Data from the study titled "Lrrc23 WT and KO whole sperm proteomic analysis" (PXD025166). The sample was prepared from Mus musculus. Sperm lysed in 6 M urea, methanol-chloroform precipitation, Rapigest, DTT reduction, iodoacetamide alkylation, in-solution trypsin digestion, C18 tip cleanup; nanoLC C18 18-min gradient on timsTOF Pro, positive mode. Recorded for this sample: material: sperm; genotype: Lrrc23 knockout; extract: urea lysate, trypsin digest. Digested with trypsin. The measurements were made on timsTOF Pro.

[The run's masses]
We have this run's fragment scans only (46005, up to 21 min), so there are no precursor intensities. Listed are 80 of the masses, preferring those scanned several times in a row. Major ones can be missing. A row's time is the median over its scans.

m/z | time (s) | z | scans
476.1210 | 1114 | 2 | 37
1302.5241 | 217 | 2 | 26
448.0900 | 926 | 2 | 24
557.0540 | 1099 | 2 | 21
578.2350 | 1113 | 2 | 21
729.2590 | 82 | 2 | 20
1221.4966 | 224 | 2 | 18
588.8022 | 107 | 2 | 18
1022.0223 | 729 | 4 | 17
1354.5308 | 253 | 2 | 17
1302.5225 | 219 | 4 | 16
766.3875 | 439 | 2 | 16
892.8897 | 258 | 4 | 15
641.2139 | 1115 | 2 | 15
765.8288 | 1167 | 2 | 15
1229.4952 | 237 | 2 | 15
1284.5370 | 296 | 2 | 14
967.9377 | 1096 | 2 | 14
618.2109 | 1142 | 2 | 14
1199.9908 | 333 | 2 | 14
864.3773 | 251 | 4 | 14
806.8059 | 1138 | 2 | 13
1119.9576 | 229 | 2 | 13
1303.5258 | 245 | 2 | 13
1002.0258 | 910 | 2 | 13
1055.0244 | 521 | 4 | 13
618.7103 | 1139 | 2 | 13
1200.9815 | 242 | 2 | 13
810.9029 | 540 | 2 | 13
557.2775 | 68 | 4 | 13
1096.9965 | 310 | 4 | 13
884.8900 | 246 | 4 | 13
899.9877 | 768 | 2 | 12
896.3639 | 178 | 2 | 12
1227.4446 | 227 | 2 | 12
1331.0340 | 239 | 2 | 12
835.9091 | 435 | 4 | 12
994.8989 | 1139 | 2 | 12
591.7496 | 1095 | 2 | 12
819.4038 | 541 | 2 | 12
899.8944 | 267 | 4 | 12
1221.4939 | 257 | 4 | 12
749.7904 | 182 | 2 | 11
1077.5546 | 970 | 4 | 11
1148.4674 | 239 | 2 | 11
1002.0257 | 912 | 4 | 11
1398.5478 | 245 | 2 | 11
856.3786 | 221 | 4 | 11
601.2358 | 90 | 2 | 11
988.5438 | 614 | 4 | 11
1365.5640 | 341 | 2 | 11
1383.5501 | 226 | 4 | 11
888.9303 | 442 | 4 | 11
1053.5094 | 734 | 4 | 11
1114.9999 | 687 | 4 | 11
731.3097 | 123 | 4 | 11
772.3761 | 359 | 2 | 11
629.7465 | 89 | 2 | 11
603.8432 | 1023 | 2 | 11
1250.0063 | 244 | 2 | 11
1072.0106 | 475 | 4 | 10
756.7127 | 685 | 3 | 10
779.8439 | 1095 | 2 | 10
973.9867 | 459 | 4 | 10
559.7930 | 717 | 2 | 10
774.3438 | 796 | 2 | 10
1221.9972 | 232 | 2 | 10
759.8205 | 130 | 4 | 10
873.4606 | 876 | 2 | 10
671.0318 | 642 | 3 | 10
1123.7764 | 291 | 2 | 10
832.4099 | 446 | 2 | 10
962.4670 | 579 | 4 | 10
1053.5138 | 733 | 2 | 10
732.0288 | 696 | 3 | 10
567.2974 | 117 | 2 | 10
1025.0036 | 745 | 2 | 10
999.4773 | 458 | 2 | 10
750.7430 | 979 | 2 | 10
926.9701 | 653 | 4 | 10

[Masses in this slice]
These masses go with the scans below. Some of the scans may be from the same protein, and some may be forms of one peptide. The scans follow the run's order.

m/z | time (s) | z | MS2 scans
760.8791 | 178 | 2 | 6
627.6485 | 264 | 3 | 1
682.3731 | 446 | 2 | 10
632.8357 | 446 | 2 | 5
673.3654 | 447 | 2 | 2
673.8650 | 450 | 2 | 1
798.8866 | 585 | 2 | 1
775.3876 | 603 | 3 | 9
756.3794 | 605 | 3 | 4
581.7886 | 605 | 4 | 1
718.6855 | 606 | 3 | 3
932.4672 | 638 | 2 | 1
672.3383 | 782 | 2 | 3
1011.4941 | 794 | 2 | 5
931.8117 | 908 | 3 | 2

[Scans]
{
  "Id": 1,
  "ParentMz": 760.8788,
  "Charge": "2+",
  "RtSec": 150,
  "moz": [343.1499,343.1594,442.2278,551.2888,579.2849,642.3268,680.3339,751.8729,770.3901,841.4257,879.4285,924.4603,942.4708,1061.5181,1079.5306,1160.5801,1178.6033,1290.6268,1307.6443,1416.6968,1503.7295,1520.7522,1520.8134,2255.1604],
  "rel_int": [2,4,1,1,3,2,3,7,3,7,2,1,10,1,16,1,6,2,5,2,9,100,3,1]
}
Explained peaks: 343.1594 (b3), 442.2278 (b4), 551.2888 (a5), 579.2849 (b5), 642.3268 (y5), 680.3339 (b6), 751.8729 (precursor-H2O^2+), 770.3901 (y6), 841.4257 (y7), 879.4285 (b8), 924.4603 (y8-H2O), 942.4708 (y8), 1061.5181 (y9-H2O), 1079.5306 (y9), 1160.5801 (y10-H2O), 1178.6033 (y10), 1290.6268 (y11-NH3), 1307.6443 (y11), 1520.7522 (precursor)
Best match: NVEVHTAQTQTHR
Chance of being right: 0.99
From: Ig-like domain-containing protein (Q9D8L4) (or a close relative)

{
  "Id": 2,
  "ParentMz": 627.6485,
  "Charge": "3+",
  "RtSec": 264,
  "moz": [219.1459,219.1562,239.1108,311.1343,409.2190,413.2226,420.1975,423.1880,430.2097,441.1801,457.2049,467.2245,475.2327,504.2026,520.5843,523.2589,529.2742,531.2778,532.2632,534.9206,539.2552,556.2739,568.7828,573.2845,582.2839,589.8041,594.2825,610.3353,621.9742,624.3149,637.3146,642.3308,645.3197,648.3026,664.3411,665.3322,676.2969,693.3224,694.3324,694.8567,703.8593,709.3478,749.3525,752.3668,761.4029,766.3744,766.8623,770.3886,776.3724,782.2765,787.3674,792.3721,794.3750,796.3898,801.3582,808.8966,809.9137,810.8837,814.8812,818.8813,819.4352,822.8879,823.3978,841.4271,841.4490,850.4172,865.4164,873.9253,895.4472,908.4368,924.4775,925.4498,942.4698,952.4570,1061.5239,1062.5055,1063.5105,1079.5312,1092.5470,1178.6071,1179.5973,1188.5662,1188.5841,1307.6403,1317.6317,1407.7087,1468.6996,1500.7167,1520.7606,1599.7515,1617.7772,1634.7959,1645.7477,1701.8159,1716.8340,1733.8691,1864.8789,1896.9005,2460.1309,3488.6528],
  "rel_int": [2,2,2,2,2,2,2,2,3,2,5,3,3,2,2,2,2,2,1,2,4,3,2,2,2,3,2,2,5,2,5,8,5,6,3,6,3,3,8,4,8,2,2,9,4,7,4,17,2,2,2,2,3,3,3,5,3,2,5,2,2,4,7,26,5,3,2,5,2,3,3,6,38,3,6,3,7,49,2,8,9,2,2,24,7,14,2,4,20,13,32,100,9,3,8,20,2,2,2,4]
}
Compared with scan 1, this peptide measures about 360.18 Da heavier. The peaks in common include scan 1's y5, y6, y7, y8, y9, y10 and y11.
Explained peaks: 219.1459 (a2), 409.2190 (internal VHTA), 413.2226 (y3), 457.2049 (internal NNVE), 467.2245 (internal EVHT), 475.2327 (b4), 556.2739 (b10^2+), 589.8041 (y10^2+), 621.9742 (precursor-NH3^3+), 624.3149 (y5-H2O), 642.3308 (y5), 645.3197 (y11-H2O^2+), 694.8567 (y12-H2O^2+), 703.8593 (y12^2+), 752.3668 (y6-H2O), 770.3886 (y6), 776.3724 (b14-H2O^2+), 808.8966 (y14-H2O^2+), 841.4271 (y7), 925.4498 (y8-NH3), 942.4698 (y8), 1061.5239 (y9-H2O), 1062.5055 (y9-NH3), 1079.5312 (y9), 1178.6071 (y10), 1307.6403 (y11), 1468.6996 (b13), 1520.7606 (y13), 1617.7772 (y14-NH3), 1634.7959 (y14), 1716.8340 (y15-NH3), 1733.8691 (y15)
Best match: FVNNVEVHTAQTQTHR
Chance of being right: 0.99
From: Ig-like domain-containing protein (Q9D8L4) (or a close relative)

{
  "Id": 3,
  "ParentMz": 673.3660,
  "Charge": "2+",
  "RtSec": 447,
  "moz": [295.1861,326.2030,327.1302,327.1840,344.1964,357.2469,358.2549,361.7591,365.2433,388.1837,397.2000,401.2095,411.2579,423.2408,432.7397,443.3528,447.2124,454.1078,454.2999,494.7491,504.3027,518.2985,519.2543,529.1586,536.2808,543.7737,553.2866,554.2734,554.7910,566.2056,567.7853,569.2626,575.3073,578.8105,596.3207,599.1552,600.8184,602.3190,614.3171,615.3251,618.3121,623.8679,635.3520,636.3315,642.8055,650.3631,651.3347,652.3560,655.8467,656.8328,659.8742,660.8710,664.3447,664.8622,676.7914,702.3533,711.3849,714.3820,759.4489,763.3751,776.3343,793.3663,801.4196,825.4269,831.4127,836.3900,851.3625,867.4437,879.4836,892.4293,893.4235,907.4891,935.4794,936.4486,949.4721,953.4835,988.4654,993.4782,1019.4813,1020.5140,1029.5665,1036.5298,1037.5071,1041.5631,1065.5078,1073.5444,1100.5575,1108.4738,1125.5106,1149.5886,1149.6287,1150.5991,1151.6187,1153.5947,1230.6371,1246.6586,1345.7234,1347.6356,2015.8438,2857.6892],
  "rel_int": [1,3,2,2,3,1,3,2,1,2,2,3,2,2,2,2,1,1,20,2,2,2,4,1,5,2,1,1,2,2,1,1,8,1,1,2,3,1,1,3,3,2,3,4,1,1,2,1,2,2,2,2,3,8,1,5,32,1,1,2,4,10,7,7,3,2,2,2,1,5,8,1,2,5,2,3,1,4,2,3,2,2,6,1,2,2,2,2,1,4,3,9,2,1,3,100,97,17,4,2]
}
Explained peaks: 357.2469 (y3), 454.2999 (y4), 536.2808 (internal PIT(-h2o)QN), 575.3073 (y10^2+), 615.3251 (y11-NH3^2+), 635.3520 (b6), 664.8622 (precursor-NH3^2+), 711.3849 (y6), 714.3820 (b7-H2O), 825.4269 (y7), 892.4293 (b8), 936.4486 (y8-NH3), 953.4835 (y8), 1019.4813 (y9-NH3), 1036.5298 (y9), 1149.5886 (y10), 1246.6586 (y11), 1345.7234 (precursor)
Best match: VPIT(-h2o)QNPC(cam)PPLK
Chance of being right: 0.85
From: Ig-like domain-containing protein (Q9D8L4)

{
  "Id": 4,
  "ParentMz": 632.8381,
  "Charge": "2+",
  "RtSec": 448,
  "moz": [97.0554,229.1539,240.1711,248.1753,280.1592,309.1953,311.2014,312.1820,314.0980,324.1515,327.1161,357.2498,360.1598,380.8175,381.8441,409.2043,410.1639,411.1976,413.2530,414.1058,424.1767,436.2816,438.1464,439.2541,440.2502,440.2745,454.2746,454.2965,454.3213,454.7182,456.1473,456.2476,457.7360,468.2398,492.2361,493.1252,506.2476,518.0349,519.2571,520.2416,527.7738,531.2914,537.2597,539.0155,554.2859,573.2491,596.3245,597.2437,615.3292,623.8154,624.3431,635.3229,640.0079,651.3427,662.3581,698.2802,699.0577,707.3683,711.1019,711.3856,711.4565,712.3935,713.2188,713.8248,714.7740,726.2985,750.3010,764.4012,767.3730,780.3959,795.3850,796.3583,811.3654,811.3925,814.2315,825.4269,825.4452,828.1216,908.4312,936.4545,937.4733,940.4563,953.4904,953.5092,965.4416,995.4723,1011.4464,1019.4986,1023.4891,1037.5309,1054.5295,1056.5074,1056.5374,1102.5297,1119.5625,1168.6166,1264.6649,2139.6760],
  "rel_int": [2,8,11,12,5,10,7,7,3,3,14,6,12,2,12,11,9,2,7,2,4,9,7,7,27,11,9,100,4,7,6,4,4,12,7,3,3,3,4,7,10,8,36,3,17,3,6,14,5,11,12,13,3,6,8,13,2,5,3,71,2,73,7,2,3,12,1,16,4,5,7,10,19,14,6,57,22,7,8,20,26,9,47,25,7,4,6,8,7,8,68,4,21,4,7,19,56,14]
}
Compared with scan 3, the neutral mass is about 81.06 Da lighter. Recurring here: that scan's y3, y4, y6, y7 and y8. Moved by the same mass: scan 3's b6 to 554.2859 (b5 here), b8 to 811.3654 (b7 here).
Explained peaks: 357.2498 (y3), 440.2502 (b4), 454.2965 (y4), 519.2571 (y9-NH3^2+), 527.7738 (y9^2+), 537.2597 (b5-NH3), 554.2859 (b5), 651.3427 (b6), 711.3856 (y6), 811.3654 (b7), 825.4269 (y7), 908.4312 (b8), 936.4545 (y8-NH3), 953.4904 (y8), 1054.5295 (y9), 1264.6649 (precursor)
Best match: PITQNPC(cam)PPLK
Chance of being right: 0.99
From: Ig-like domain-containing protein (Q9D8L4)

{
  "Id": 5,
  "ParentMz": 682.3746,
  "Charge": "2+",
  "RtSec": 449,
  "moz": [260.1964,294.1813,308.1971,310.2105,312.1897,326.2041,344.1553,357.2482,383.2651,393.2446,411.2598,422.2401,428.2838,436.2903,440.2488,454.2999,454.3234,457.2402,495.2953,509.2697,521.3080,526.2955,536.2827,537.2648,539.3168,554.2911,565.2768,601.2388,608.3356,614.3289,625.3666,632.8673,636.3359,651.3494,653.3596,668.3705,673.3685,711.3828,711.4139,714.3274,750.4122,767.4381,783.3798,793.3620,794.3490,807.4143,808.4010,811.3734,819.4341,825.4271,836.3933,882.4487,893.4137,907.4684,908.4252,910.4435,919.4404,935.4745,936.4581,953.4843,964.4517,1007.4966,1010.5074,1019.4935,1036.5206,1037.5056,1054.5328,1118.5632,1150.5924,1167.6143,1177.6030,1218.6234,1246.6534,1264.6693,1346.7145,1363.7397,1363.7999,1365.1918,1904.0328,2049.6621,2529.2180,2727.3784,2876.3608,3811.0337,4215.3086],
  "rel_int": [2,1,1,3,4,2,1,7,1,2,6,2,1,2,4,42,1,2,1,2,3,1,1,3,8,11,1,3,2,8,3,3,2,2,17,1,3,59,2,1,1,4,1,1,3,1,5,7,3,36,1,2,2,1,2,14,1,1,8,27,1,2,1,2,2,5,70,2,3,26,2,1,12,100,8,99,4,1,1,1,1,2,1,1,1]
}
Compared with scan 3, the neutral mass is about 18.02 Da heavier. The peaks in common include scan 3's y3, y4, y6, y7 and y8. Shifted by that mass: that scan's b6 to 653.3596, b8 to 910.4435, y9 to 1054.5328, y10 to 1167.6143, y11 to 1264.6693.
Explained peaks: 260.1964 (y2), 294.1813 (internal PIT-H2O), 308.1971 (internal PPL), 310.2105 (b3), 312.1897 (internal PIT), 344.1553 (internal TQN), 357.2482 (y3), 383.2651 (a4), 393.2446 (b4-H2O), 411.2598 (b4), 436.2903 (y4-H2O), 440.2488 (internal PITQ), 454.2999 (y4), 457.2402 (internal ITQN), 521.3080 (b5-H2O), 539.3168 (b5), 554.2911 (internal PITQN), 565.2768 (internal PC(cam)PPL), 614.3289 (y5), 625.3666 (a6), 636.3359 (b6-NH3), 653.3596 (b6), 673.3685 (precursor-H2O^2+), 711.3828 (y6), 750.4122 (b7), 808.4010 (y7-NH3), 825.4271 (y7), 882.4487 (a8), 893.4137 (b8-NH3), 910.4435 (b8), 936.4581 (y8-NH3), 953.4843 (y8), 1007.4966 (b9), 1036.5206 (y9-H2O), 1037.5056 (y9-NH3), 1054.5328 (y9), 1150.5924 (y10-NH3), 1167.6143 (y10), 1246.6534 (y11-H2O), 1264.6693 (y11), 1363.7397 (precursor)
Best match: VPITQNPC(cam)PPLK
Chance of being right: 0.99
From: Ig-like domain-containing protein (Q9D8L4)

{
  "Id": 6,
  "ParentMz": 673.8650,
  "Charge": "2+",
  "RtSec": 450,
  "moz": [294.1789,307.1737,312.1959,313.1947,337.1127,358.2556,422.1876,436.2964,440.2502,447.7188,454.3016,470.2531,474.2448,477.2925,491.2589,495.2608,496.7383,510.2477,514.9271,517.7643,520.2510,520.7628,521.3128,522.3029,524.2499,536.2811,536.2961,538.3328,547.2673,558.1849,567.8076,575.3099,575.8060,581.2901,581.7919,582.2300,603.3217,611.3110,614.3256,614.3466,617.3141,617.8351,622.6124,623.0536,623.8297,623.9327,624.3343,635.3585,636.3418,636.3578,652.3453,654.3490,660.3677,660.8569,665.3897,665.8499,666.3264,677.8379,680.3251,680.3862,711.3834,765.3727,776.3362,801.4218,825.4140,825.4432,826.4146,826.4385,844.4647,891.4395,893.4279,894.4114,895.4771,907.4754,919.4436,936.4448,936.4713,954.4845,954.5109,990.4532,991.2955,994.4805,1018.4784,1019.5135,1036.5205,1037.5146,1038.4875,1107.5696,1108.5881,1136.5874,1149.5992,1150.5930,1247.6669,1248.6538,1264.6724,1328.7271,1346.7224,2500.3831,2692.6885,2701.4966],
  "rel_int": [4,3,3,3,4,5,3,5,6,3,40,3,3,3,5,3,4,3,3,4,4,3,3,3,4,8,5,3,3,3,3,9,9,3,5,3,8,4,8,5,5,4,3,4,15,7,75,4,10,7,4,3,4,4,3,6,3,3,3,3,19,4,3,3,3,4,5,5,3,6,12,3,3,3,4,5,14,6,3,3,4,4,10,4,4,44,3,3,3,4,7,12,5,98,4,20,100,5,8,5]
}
Explained peaks: 312.1959 (internal PIT), 436.2964 (y4-H2O), 454.3016 (y4), 510.2477 (y9-H2O^2+), 521.3128 (b5-H2O), 522.3029 (b5-NH3), 575.8060 (y10^2+), 614.3256 (y5), 624.3343 (y11^2+), 636.3418 (b6), 711.3834 (y6), 893.4279 (b8), 919.4436 (y8-NH3), 936.4713 (y8), 990.4532 (b9), 1019.5135 (y9-H2O), 1037.5146 (y9), 1150.5930 (y10), 1247.6669 (y11), 1346.7224 (precursor)
Best match: VPITQN(-nh3)PC(cam)PPLK
Chance of being right: 0.25
Runners-up: VPITQ(-nh3)NPC(cam)PPLK (confidence 0.15)
From: Ig-like domain-containing protein (Q9D8L4), if the peptide is right

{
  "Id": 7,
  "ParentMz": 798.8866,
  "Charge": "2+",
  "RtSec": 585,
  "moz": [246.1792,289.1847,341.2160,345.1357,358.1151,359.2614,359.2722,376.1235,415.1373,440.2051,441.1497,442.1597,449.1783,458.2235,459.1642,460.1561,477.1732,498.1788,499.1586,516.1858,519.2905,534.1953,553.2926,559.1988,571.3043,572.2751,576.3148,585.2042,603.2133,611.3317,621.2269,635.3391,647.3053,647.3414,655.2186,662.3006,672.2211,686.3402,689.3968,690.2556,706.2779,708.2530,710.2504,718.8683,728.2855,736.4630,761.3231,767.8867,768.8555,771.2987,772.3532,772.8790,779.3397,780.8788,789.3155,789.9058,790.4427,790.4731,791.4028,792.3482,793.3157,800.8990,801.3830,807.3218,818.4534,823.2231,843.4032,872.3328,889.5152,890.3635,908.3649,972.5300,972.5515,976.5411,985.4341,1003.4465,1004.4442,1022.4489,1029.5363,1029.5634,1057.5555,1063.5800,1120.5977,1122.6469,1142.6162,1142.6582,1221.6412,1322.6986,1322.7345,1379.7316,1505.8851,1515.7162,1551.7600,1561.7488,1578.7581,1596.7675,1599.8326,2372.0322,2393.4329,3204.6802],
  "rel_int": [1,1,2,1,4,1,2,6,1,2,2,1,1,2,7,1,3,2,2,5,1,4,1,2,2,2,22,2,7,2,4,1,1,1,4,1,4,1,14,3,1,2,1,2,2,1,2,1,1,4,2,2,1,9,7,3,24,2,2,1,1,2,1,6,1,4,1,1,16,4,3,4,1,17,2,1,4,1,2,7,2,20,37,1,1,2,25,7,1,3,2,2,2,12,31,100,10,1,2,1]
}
Explained peaks: 246.1792 (y2), 358.1151 (b4-H2O), 359.2614 (y3), 376.1235 (b4), 449.1783 (a5), 459.1642 (b5-H2O), 477.1732 (b5), 516.1858 (b6-H2O), 519.2905 (y4), 534.1953 (b6), 576.3148 (y5), 603.2133 (b7-H2O), 611.3317 (y12^2+), 621.2269 (b7), 689.3968 (y6), 690.2556 (b8-H2O), 708.2530 (b8), 718.8683 (y15^2+), 789.3155 (b9-H2O), 790.4427 (y7), 807.3218 (b9), 889.5152 (y8), 890.3635 (b10-H2O), 908.3649 (b10), 976.5411 (y9), 1003.4465 (b11-H2O), 1063.5800 (y10), 1120.5977 (y11), 1221.6412 (y12), 1322.6986 (y13), 1379.7316 (y14), 1596.7675 (precursor)
Best match: C(cam)GGTTGSSVTLGC(cam)LVK
Chance of being right: 0.99
From: Ig-like domain-containing protein (Q9D8L4)

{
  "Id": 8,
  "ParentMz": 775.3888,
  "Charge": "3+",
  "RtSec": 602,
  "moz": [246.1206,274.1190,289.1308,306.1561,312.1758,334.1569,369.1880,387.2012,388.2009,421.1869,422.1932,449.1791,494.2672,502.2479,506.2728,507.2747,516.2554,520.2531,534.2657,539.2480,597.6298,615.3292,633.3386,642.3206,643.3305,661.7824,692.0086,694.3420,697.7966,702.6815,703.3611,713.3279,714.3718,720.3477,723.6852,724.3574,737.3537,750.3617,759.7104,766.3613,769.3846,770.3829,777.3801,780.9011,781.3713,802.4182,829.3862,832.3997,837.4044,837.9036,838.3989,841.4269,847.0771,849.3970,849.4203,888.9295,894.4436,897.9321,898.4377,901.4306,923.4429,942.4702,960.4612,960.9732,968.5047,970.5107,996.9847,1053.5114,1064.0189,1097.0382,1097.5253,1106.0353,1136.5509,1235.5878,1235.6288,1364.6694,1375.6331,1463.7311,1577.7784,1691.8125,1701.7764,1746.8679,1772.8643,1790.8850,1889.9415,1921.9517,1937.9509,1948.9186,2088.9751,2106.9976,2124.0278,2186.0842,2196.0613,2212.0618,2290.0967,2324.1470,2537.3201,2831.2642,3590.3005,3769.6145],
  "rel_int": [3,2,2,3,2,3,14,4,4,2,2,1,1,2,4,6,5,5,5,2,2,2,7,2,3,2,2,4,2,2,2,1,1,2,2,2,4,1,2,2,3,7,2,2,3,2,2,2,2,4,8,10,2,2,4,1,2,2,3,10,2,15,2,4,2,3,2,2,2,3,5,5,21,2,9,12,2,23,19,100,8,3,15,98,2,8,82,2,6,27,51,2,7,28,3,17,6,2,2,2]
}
Against scan 2, the neutral mass is about 443.22 Da heavier. Shared peaks include that scan's y5, y6, y7 and y8.
Explained peaks: 246.1206 (internal SW-CO), 274.1190 (internal SW), 312.1758 (y2), 369.1880 (b3-H2O), 387.2012 (b3), 421.1869 (internal SWF), 506.2728 (a4), 516.2554 (b4-H2O), 520.2531 (internal SWFV), 534.2657 (b4), 615.3292 (b5-H2O), 633.3386 (b5), 642.3206 (y5), 769.3846 (precursor-H2O^3+), 770.3829 (y6), 837.4044 (y14-H2O^2+), 837.9036 (y14-NH3^2+), 838.3989 (y14-NH3^2+ 13C), 841.4269 (y7), 942.4702 (y8), 960.4612 (y16-H2O^2+), 960.9732 (y16-NH3^2+), 1053.5114 (y17-H2O^2+), 1097.0382 (y18-H2O^2+), 1097.5253 (y18-NH3^2+), 1106.0353 (y18^2+), 1136.5509 (y9), 1235.6288 (y10), 1364.6694 (y11), 1463.7311 (y12), 1577.7784 (y13), 1691.8125 (y14), 1772.8643 (y15-H2O), 1790.8850 (y15), 1937.9509 (y16), 2106.9976 (y17-NH3), 2124.0278 (y17), 2324.1470 (precursor)
Best match: ISWFVNNVEVH(cam)TAQTQTHR
Chance of being right: 0.75
From: Ig-like domain-containing protein (Q9D8L4) (or a close relative), if the peptide is right

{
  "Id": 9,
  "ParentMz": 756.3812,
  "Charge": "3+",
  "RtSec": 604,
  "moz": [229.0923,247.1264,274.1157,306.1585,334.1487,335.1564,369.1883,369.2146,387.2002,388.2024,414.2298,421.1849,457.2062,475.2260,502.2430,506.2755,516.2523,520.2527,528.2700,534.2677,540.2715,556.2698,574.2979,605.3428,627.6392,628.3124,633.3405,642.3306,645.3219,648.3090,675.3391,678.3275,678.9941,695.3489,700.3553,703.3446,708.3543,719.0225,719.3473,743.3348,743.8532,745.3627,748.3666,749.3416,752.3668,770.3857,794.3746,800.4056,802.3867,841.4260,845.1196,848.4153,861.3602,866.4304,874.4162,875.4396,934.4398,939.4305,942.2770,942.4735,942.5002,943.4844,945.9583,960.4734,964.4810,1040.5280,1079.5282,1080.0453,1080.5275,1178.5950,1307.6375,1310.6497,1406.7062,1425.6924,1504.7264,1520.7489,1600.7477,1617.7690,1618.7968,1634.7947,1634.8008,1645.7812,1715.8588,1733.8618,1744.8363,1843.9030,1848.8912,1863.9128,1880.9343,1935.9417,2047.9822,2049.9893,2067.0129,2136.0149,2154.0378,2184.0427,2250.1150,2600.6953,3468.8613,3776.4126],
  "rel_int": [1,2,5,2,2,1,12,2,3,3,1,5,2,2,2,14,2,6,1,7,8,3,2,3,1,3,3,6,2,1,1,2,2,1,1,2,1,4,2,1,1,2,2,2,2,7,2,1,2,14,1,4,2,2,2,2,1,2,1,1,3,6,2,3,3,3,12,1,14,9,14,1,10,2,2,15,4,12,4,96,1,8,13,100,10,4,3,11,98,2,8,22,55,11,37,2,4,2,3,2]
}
Against scan 2, this peptide measures about 386.20 Da heavier. Recurring here: scan 2's y7, y8, y9, y10, y11, y13, y14 and y15.
Explained peaks: 229.0923 (internal NN), 274.1157 (internal SW), 369.1883 (b3-H2O), 387.2002 (b3), 421.1849 (internal SWF), 475.2260 (internal FVNN), 506.2755 (a4), 516.2523 (b4-H2O), 520.2527 (internal SWFV), 534.2677 (b4), 540.2715 (y9^2+), 605.3428 (a5), 633.3405 (b5), 642.3306 (y5), 645.3219 (y11-H2O^2+), 695.3489 (y12-NH3^2+), 752.3668 (y6-H2O), 770.3857 (y6), 841.4260 (y7), 942.4735 (y8), 1079.5282 (y9), 1080.5275 (y9 13C), 1178.5950 (y10), 1307.6375 (y11), 1406.7062 (y12), 1520.7489 (y13), 1617.7690 (y14-NH3), 1634.8008 (y14), 1715.8588 (y15-H2O), 1733.8618 (y15), 1863.9128 (y16-NH3), 1880.9343 (y16), 2049.9893 (y17-NH3), 2067.0129 (y17), 2136.0149 (y18-H2O), 2154.0378 (y18)
Best match: ISWFVNNVEVHTAQTQTHR
Chance of being right: 0.99
From: Ig-like domain-containing protein (Q9D8L4) (or a close relative)

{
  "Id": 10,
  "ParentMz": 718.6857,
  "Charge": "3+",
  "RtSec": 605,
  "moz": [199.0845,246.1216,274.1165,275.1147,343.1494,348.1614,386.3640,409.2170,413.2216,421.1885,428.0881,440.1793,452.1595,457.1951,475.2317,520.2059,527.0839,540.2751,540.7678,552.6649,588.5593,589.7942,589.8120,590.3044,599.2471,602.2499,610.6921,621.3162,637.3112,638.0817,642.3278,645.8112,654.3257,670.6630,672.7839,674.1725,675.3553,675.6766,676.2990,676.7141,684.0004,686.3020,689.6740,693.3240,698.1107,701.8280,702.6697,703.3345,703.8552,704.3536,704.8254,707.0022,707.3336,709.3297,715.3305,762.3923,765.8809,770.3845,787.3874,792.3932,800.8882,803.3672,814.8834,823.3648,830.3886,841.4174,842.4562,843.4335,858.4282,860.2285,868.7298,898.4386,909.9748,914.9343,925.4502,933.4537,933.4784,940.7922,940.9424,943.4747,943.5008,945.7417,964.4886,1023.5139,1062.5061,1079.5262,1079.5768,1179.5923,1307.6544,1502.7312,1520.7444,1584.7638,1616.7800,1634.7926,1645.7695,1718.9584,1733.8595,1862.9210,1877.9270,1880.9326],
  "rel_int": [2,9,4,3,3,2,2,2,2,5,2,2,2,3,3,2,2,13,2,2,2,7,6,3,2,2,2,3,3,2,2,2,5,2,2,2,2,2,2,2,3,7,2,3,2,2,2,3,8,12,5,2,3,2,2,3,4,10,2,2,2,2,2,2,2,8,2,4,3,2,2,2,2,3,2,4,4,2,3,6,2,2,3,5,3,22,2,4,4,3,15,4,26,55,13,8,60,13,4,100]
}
Relative to scan 9, this peptide measures about 113.09 Da lighter. Recurring here: scan 9's y7, y9, y9^2+, y11, y13, y14, y15 and y16. Moved by the same mass: that scan's b3 to 274.1165 (b2 here), b4 to 421.1885 (b3 here).
Explained peaks: 246.1216 (a2), 274.1165 (b2), 409.2170 (internal VHTA), 413.2216 (y3), 421.1885 (b3), 540.2751 (y9^2+), 589.8120 (y10^2+), 642.3278 (y5), 645.8112 (y11-NH3^2+), 654.3257 (y11^2+), 689.6740 (y17^3+), 703.8552 (y12^2+), 704.3536 (y12^2+ 13C), 770.3845 (y6), 830.3886 (b7-NH3), 841.4174 (y7), 858.4282 (y15-H2O^2+), 925.4502 (y8-NH3), 1062.5061 (y9-NH3), 1079.5262 (y9), 1307.6544 (y11), 1502.7312 (y13-H2O), 1520.7444 (y13), 1616.7800 (y14-H2O), 1634.7926 (y14), 1733.8595 (y15), 1862.9210 (y16-H2O), 1880.9326 (y16)
Best match: SWFVNNVEVHTAQTQTHR
Chance of being right: 0.99
From: Ig-like domain-containing protein (Q9D8L4) (or a close relative)

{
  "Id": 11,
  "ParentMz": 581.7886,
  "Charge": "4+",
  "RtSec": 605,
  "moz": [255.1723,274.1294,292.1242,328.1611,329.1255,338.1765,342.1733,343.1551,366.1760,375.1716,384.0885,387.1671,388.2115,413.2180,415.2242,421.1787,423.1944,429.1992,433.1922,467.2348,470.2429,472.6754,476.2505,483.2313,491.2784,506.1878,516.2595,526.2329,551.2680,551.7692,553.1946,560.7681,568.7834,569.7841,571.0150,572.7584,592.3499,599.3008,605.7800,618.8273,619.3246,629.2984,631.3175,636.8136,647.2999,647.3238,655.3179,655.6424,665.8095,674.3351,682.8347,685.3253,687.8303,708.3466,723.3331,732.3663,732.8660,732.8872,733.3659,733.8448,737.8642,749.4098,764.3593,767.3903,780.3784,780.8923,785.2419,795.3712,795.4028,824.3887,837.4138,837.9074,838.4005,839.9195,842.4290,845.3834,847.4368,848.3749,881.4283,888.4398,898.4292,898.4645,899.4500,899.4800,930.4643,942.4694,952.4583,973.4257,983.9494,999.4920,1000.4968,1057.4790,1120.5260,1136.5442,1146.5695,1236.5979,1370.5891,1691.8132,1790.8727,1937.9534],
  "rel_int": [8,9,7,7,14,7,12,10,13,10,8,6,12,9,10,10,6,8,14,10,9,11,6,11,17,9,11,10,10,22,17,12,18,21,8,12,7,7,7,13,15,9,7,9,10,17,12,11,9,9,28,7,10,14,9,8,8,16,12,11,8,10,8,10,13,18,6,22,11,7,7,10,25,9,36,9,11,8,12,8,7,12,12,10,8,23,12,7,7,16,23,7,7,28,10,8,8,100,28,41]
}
Compared with scan 9, this peptide measures about 57.00 Da heavier. Moved by the same mass, divided by the ion's charge: scan 9's y8 to 999.4920, y9 to 1136.5442, y9^2+ to 568.7834, y14 to 1691.8132, y15 to 1790.8727.
Explained peaks: 328.1611 (internal VNN), 366.1760 (internal EVH), 470.2429 (y3), 516.2595 (b4-H2O), 568.7834 (y9^2+), 674.3351 (y11-NH3^2+), 682.8347 (y11^2+), 732.3663 (y12^2+), 732.8660 (y12^2+ 13C), 733.3659 (y12^2+ 13C2), 780.3784 (y13-H2O^2+), 780.8923 (y13-NH3^2+), 837.4138 (y14-H2O^2+), 837.9074 (y14-NH3^2+), 881.4283 (y7-NH3), 942.4694 (b8-H2O), 999.4920 (y8), 1136.5442 (y9), 1691.8132 (y14), 1790.8727 (y15), 1937.9534 (y16)
Best match: ISWFVNNVEVHTAQTQTH(cam)R
Chance of being right: 0.60
Runners-up: ISWFVNNVEVH(cam)TAQTQTHR (confidence 0.10)
From: Ig-like domain-containing protein (Q9D8L4) (or a close relative), if the peptide is right

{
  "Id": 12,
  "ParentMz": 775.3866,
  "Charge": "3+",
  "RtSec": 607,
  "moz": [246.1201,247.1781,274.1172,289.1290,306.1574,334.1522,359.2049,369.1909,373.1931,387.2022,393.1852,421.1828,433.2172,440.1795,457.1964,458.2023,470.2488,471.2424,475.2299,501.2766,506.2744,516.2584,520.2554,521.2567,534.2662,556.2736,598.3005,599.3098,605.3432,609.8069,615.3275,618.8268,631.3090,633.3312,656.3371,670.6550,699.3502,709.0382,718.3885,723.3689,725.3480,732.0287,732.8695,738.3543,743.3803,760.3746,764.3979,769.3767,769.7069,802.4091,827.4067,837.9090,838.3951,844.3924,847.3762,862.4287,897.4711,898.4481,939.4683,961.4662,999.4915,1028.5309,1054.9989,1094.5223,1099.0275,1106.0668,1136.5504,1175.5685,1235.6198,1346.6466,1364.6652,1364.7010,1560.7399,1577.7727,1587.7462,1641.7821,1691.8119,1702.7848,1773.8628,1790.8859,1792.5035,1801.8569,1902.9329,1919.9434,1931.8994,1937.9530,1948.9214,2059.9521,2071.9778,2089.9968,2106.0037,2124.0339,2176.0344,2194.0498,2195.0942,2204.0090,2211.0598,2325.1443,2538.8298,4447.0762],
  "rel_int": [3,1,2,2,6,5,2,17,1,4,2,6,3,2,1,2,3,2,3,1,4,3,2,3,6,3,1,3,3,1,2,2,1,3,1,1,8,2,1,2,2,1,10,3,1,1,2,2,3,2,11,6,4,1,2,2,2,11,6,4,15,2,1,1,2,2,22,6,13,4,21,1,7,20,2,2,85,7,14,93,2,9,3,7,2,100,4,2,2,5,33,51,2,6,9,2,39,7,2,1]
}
Explained peaks: 274.1172 (internal SW), 306.1574 (internal WF-CO), 334.1522 (internal WF), 359.2049 (a3), 369.1909 (b3-H2O), 387.2022 (b3), 421.1828 (internal SWF), 470.2488 (y3), 475.2299 (internal FVNN), 506.2744 (a4), 516.2584 (b4-H2O), 520.2554 (internal SWFV), 534.2662 (b4), 598.3005 (y4), 605.3432 (a5), 609.8069 (y10-NH3^2+), 615.3275 (b5-H2O), 633.3312 (b5), 699.3502 (y5), 723.3689 (y12-H2O^2+), 769.3767 (precursor-H2O^3+), 769.7069 (precursor-NH3^3+), 827.4067 (y6), 837.9090 (y14-NH3^2+), 844.3924 (b7-NH3), 898.4481 (y7), 999.4915 (y8), 1136.5504 (y9), 1235.6198 (y10), 1346.6466 (y11-H2O), 1364.6652 (y11), 1560.7399 (y13-NH3), 1577.7727 (y13), 1691.8119 (y14), 1773.8628 (y15-NH3), 1790.8859 (y15), 1919.9434 (y16-H2O), 1937.9530 (y16), 2106.0037 (y17-H2O), 2124.0339 (y17), 2194.0498 (y18-NH3), 2211.0598 (y18)
Best match: ISWFVNNVEVHTAQTQTH(cam)R
Chance of being right: 0.50
From: Ig-like domain-containing protein (Q9D8L4) (or a close relative), if the peptide is right

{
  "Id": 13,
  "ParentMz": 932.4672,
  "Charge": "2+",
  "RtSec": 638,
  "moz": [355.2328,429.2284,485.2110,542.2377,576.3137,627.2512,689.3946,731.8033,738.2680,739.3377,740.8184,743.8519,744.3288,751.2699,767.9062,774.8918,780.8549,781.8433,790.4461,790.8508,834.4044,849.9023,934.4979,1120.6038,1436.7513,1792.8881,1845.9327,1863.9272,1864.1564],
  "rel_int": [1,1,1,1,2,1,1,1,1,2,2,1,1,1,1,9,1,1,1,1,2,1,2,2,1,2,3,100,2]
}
Relative to scan 7, the neutral mass is about 267.16 Da heavier. Recurring here: that scan's y5, y6, y7 and y11. Moved by the same mass: that scan's b5 to 744.3288 (b8 here).
Explained peaks: 485.2110 (b5), 542.2377 (b6), 576.3137 (y5), 689.3946 (y6), 744.3288 (b8), 790.4461 (y7), 1120.6038 (y11), 1436.7513 (y15), 1792.8881 (y18), 1863.9272 (precursor)
Best match: APVC(cam)GGTTGSSVTLGC(cam)LVK
Chance of being right: 0.90
From: Ig-like domain-containing protein (Q9D8L4)

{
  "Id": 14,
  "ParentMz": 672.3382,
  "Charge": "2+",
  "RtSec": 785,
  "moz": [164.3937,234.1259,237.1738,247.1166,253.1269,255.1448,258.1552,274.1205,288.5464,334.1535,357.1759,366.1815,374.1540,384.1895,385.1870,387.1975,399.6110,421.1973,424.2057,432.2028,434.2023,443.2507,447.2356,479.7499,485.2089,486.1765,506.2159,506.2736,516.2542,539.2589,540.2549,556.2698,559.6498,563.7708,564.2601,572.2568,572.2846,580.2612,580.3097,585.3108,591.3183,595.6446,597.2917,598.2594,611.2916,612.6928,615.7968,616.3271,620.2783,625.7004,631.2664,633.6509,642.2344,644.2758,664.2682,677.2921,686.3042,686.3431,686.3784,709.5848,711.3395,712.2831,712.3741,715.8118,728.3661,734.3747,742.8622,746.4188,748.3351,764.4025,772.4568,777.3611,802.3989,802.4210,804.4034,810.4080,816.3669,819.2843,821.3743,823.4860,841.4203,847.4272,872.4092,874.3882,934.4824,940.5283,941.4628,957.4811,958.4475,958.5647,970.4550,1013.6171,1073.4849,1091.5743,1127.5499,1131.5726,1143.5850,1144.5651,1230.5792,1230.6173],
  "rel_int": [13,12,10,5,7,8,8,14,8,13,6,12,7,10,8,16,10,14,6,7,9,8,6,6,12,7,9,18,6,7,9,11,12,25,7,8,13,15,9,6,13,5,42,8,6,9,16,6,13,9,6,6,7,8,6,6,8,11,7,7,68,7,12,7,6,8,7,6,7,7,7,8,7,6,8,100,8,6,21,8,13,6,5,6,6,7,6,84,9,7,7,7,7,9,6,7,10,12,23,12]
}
Compared with scan 9, the neutral mass is about 923.46 Da lighter. The peaks in common include scan 9's b3. Moved by the same mass: scan 9's y13 to 597.2917 (y5 here), y14 to 711.3395 (y6 here), y15 to 810.4080 (y7 here), y16 to 957.4811 (y8 here), y18 to 1230.5792 (y10 here).
Explained peaks: 255.1448 (y2), 366.1815 (y3-H2O), 384.1895 (y3), 387.1975 (b3), 516.2542 (b4-H2O), 563.7708 (y9-NH3^2+), 572.2846 (y9^2+), 580.2612 (y5-NH3), 597.2917 (y5), 615.7968 (y10^2+), 711.3395 (y6), 810.4080 (y7), 957.4811 (y8), 1230.5792 (y10)
Best match: ISWFVNNVEVH
Chance of being right: 0.99
From: Ig-like domain-containing protein (Q9D8L4) (or a close relative)

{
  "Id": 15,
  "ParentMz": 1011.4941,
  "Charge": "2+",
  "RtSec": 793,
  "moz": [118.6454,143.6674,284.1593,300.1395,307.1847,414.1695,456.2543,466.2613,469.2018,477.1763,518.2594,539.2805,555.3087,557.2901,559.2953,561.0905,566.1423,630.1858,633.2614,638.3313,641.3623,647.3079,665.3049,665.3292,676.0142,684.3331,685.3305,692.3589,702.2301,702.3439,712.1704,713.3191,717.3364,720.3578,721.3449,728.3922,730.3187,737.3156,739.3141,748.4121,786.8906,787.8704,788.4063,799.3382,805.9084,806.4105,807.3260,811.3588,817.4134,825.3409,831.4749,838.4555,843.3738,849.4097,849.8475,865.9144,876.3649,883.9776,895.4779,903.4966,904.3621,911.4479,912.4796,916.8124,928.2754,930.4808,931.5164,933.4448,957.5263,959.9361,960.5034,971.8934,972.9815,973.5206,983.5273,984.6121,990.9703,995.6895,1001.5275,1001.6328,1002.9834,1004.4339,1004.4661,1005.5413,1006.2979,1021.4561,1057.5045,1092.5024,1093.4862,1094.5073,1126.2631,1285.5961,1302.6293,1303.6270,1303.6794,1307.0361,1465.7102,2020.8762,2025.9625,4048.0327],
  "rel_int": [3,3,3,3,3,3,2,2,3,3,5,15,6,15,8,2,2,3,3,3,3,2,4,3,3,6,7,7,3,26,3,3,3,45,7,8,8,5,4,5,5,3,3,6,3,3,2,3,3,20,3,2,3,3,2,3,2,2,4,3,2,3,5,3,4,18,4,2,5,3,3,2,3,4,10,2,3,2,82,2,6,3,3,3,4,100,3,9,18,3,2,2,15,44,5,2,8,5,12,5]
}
Explained peaks: 284.1593 (internal PSV), 539.2805 (b6-H2O), 557.2901 (b6), 638.3313 (internal PLAPVC(cam)), 647.3079 (y8-H2O), 665.3049 (y8), 692.3589 (a7), 702.3439 (b7-H2O), 720.3578 (b7), 807.3260 (y9-H2O), 817.4134 (b8), 825.3409 (y9), 912.4796 (b9-H2O), 930.4808 (b9), 983.5273 (b10-H2O), 1001.5275 (b10), 1002.9834 (precursor-NH3^2+), 1021.4561 (y11), 1092.5024 (y12), 1302.6293 (y14), 1465.7102 (y15)
Best match: TTAPSVYPLAPVC(cam)GGTTGSSV
Chance of being right: 0.90
From: Ig-like domain-containing protein (Q9D8L4)

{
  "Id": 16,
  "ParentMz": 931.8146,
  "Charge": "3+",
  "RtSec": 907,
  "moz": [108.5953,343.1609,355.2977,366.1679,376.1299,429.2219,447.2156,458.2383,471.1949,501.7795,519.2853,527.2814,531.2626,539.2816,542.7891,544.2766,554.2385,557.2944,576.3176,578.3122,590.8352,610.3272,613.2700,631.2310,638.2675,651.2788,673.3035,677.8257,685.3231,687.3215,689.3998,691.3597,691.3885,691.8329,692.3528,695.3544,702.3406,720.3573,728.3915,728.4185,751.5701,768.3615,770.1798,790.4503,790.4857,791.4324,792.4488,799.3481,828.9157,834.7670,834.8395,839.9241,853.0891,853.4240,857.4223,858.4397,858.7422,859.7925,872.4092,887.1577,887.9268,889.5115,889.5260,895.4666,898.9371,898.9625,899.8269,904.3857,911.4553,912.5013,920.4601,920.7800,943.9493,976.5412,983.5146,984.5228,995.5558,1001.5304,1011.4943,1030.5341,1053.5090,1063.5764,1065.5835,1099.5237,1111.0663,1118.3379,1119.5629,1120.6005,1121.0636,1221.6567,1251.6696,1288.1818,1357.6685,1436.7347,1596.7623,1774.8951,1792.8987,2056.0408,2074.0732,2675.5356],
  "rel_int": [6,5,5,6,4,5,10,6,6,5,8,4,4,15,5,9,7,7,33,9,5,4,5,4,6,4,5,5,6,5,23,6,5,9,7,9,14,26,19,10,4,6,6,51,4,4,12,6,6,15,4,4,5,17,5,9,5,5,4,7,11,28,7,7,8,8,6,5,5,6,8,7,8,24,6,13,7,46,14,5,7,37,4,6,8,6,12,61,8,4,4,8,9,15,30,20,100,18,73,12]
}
Compared with scan 15, this peptide measures about 771.45 Da heavier. Recurring here: that scan's b6, b7 and b10. Shifted by that mass: scan 15's y8 to 1436.7347 (y15 here), y9 to 1596.7623 (y16 here), y11 to 1792.8987 (y18 here), y14 to 2074.0732 (y21 here).
Explained peaks: 376.1299 (internal C(cam)GGT), 539.2816 (b6-H2O), 544.2766 (internal PSVYP), 557.2944 (b6), 576.3176 (y5), 689.3998 (y6), 702.3406 (b7-H2O), 720.3573 (b7), 790.4503 (y7), 839.9241 (y17-NH3^2+), 889.5115 (y8), 976.5412 (y9), 983.5146 (b10-H2O), 1001.5304 (b10), 1063.5764 (y10), 1120.6005 (y11), 1221.6567 (y12), 1357.6685 (b13), 1436.7347 (y15), 1596.7623 (y16), 1774.8951 (y18-H2O), 1792.8987 (y18), 2056.0408 (y21-H2O), 2074.0732 (y21)
Best match: TTAPSVYPLAPVC(cam)GGTTGSSVTLGC(cam)LVK
Chance of being right: 0.90
From: Ig-like domain-containing protein (Q9D8L4)

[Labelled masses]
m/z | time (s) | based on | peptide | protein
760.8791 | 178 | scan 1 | NVEVHTAQTQTHR | Ig-like domain-containing protein (Q9D8L4) (or a close relative)
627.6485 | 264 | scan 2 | FVNNVEVHTAQTQTHR | Ig-like domain-containing protein (Q9D8L4) (or a close relative)
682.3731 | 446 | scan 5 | VPITQNPC(cam)PPLK | Ig-like domain-containing protein (Q9D8L4)
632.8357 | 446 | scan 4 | PITQNPC(cam)PPLK | Ig-like domain-containing protein (Q9D8L4)
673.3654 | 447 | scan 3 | VPIT(-h2o)QNPC(cam)PPLK | Ig-like domain-containing protein (Q9D8L4)
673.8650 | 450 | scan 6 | VPITQN(-nh3)PC(cam)PPLK (only a guess) | Ig-like domain-containing protein (Q9D8L4), if the peptide is right
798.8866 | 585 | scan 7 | C(cam)GGTTGSSVTLGC(cam)LVK | Ig-like domain-containing protein (Q9D8L4)
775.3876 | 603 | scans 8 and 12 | ISWFVNNVEVH(cam)TAQTQTHR (uncertain) | Ig-like domain-containing protein (Q9D8L4) (or a close relative), if the peptide is right
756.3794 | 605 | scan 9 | ISWFVNNVEVHTAQTQTHR | Ig-like domain-containing protein (Q9D8L4) (or a close relative)
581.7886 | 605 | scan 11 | ISWFVNNVEVHTAQTQTH(cam)R (uncertain) | Ig-like domain-containing protein (Q9D8L4) (or a close relative), if the peptide is right
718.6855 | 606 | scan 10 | SWFVNNVEVHTAQTQTHR | Ig-like domain-containing protein (Q9D8L4) (or a close relative)
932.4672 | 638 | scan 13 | APVC(cam)GGTTGSSVTLGC(cam)LVK | Ig-like domain-containing protein (Q9D8L4)
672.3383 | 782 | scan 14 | ISWFVNNVEVH | Ig-like domain-containing protein (Q9D8L4) (or a close relative)
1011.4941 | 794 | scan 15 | TTAPSVYPLAPVC(cam)GGTTGSSV | Ig-like domain-containing protein (Q9D8L4)
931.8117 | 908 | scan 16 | TTAPSVYPLAPVC(cam)GGTTGSSVTLGC(cam)LVK | Ig-like domain-containing protein (Q9D8L4)

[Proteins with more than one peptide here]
- Scans 1, 2, 3, 4, 5, 7, 9, 10, 13, 14, 15 and 16: 11 peptides of Ig-like domain-containing protein (Q9D8L4). These scans cover residues 141-168, 239-250 and 301-319 of its 473 residues. 5 of the peptides could also come from a close relative. Scans 6, 8, 11 and 12 may belong here too.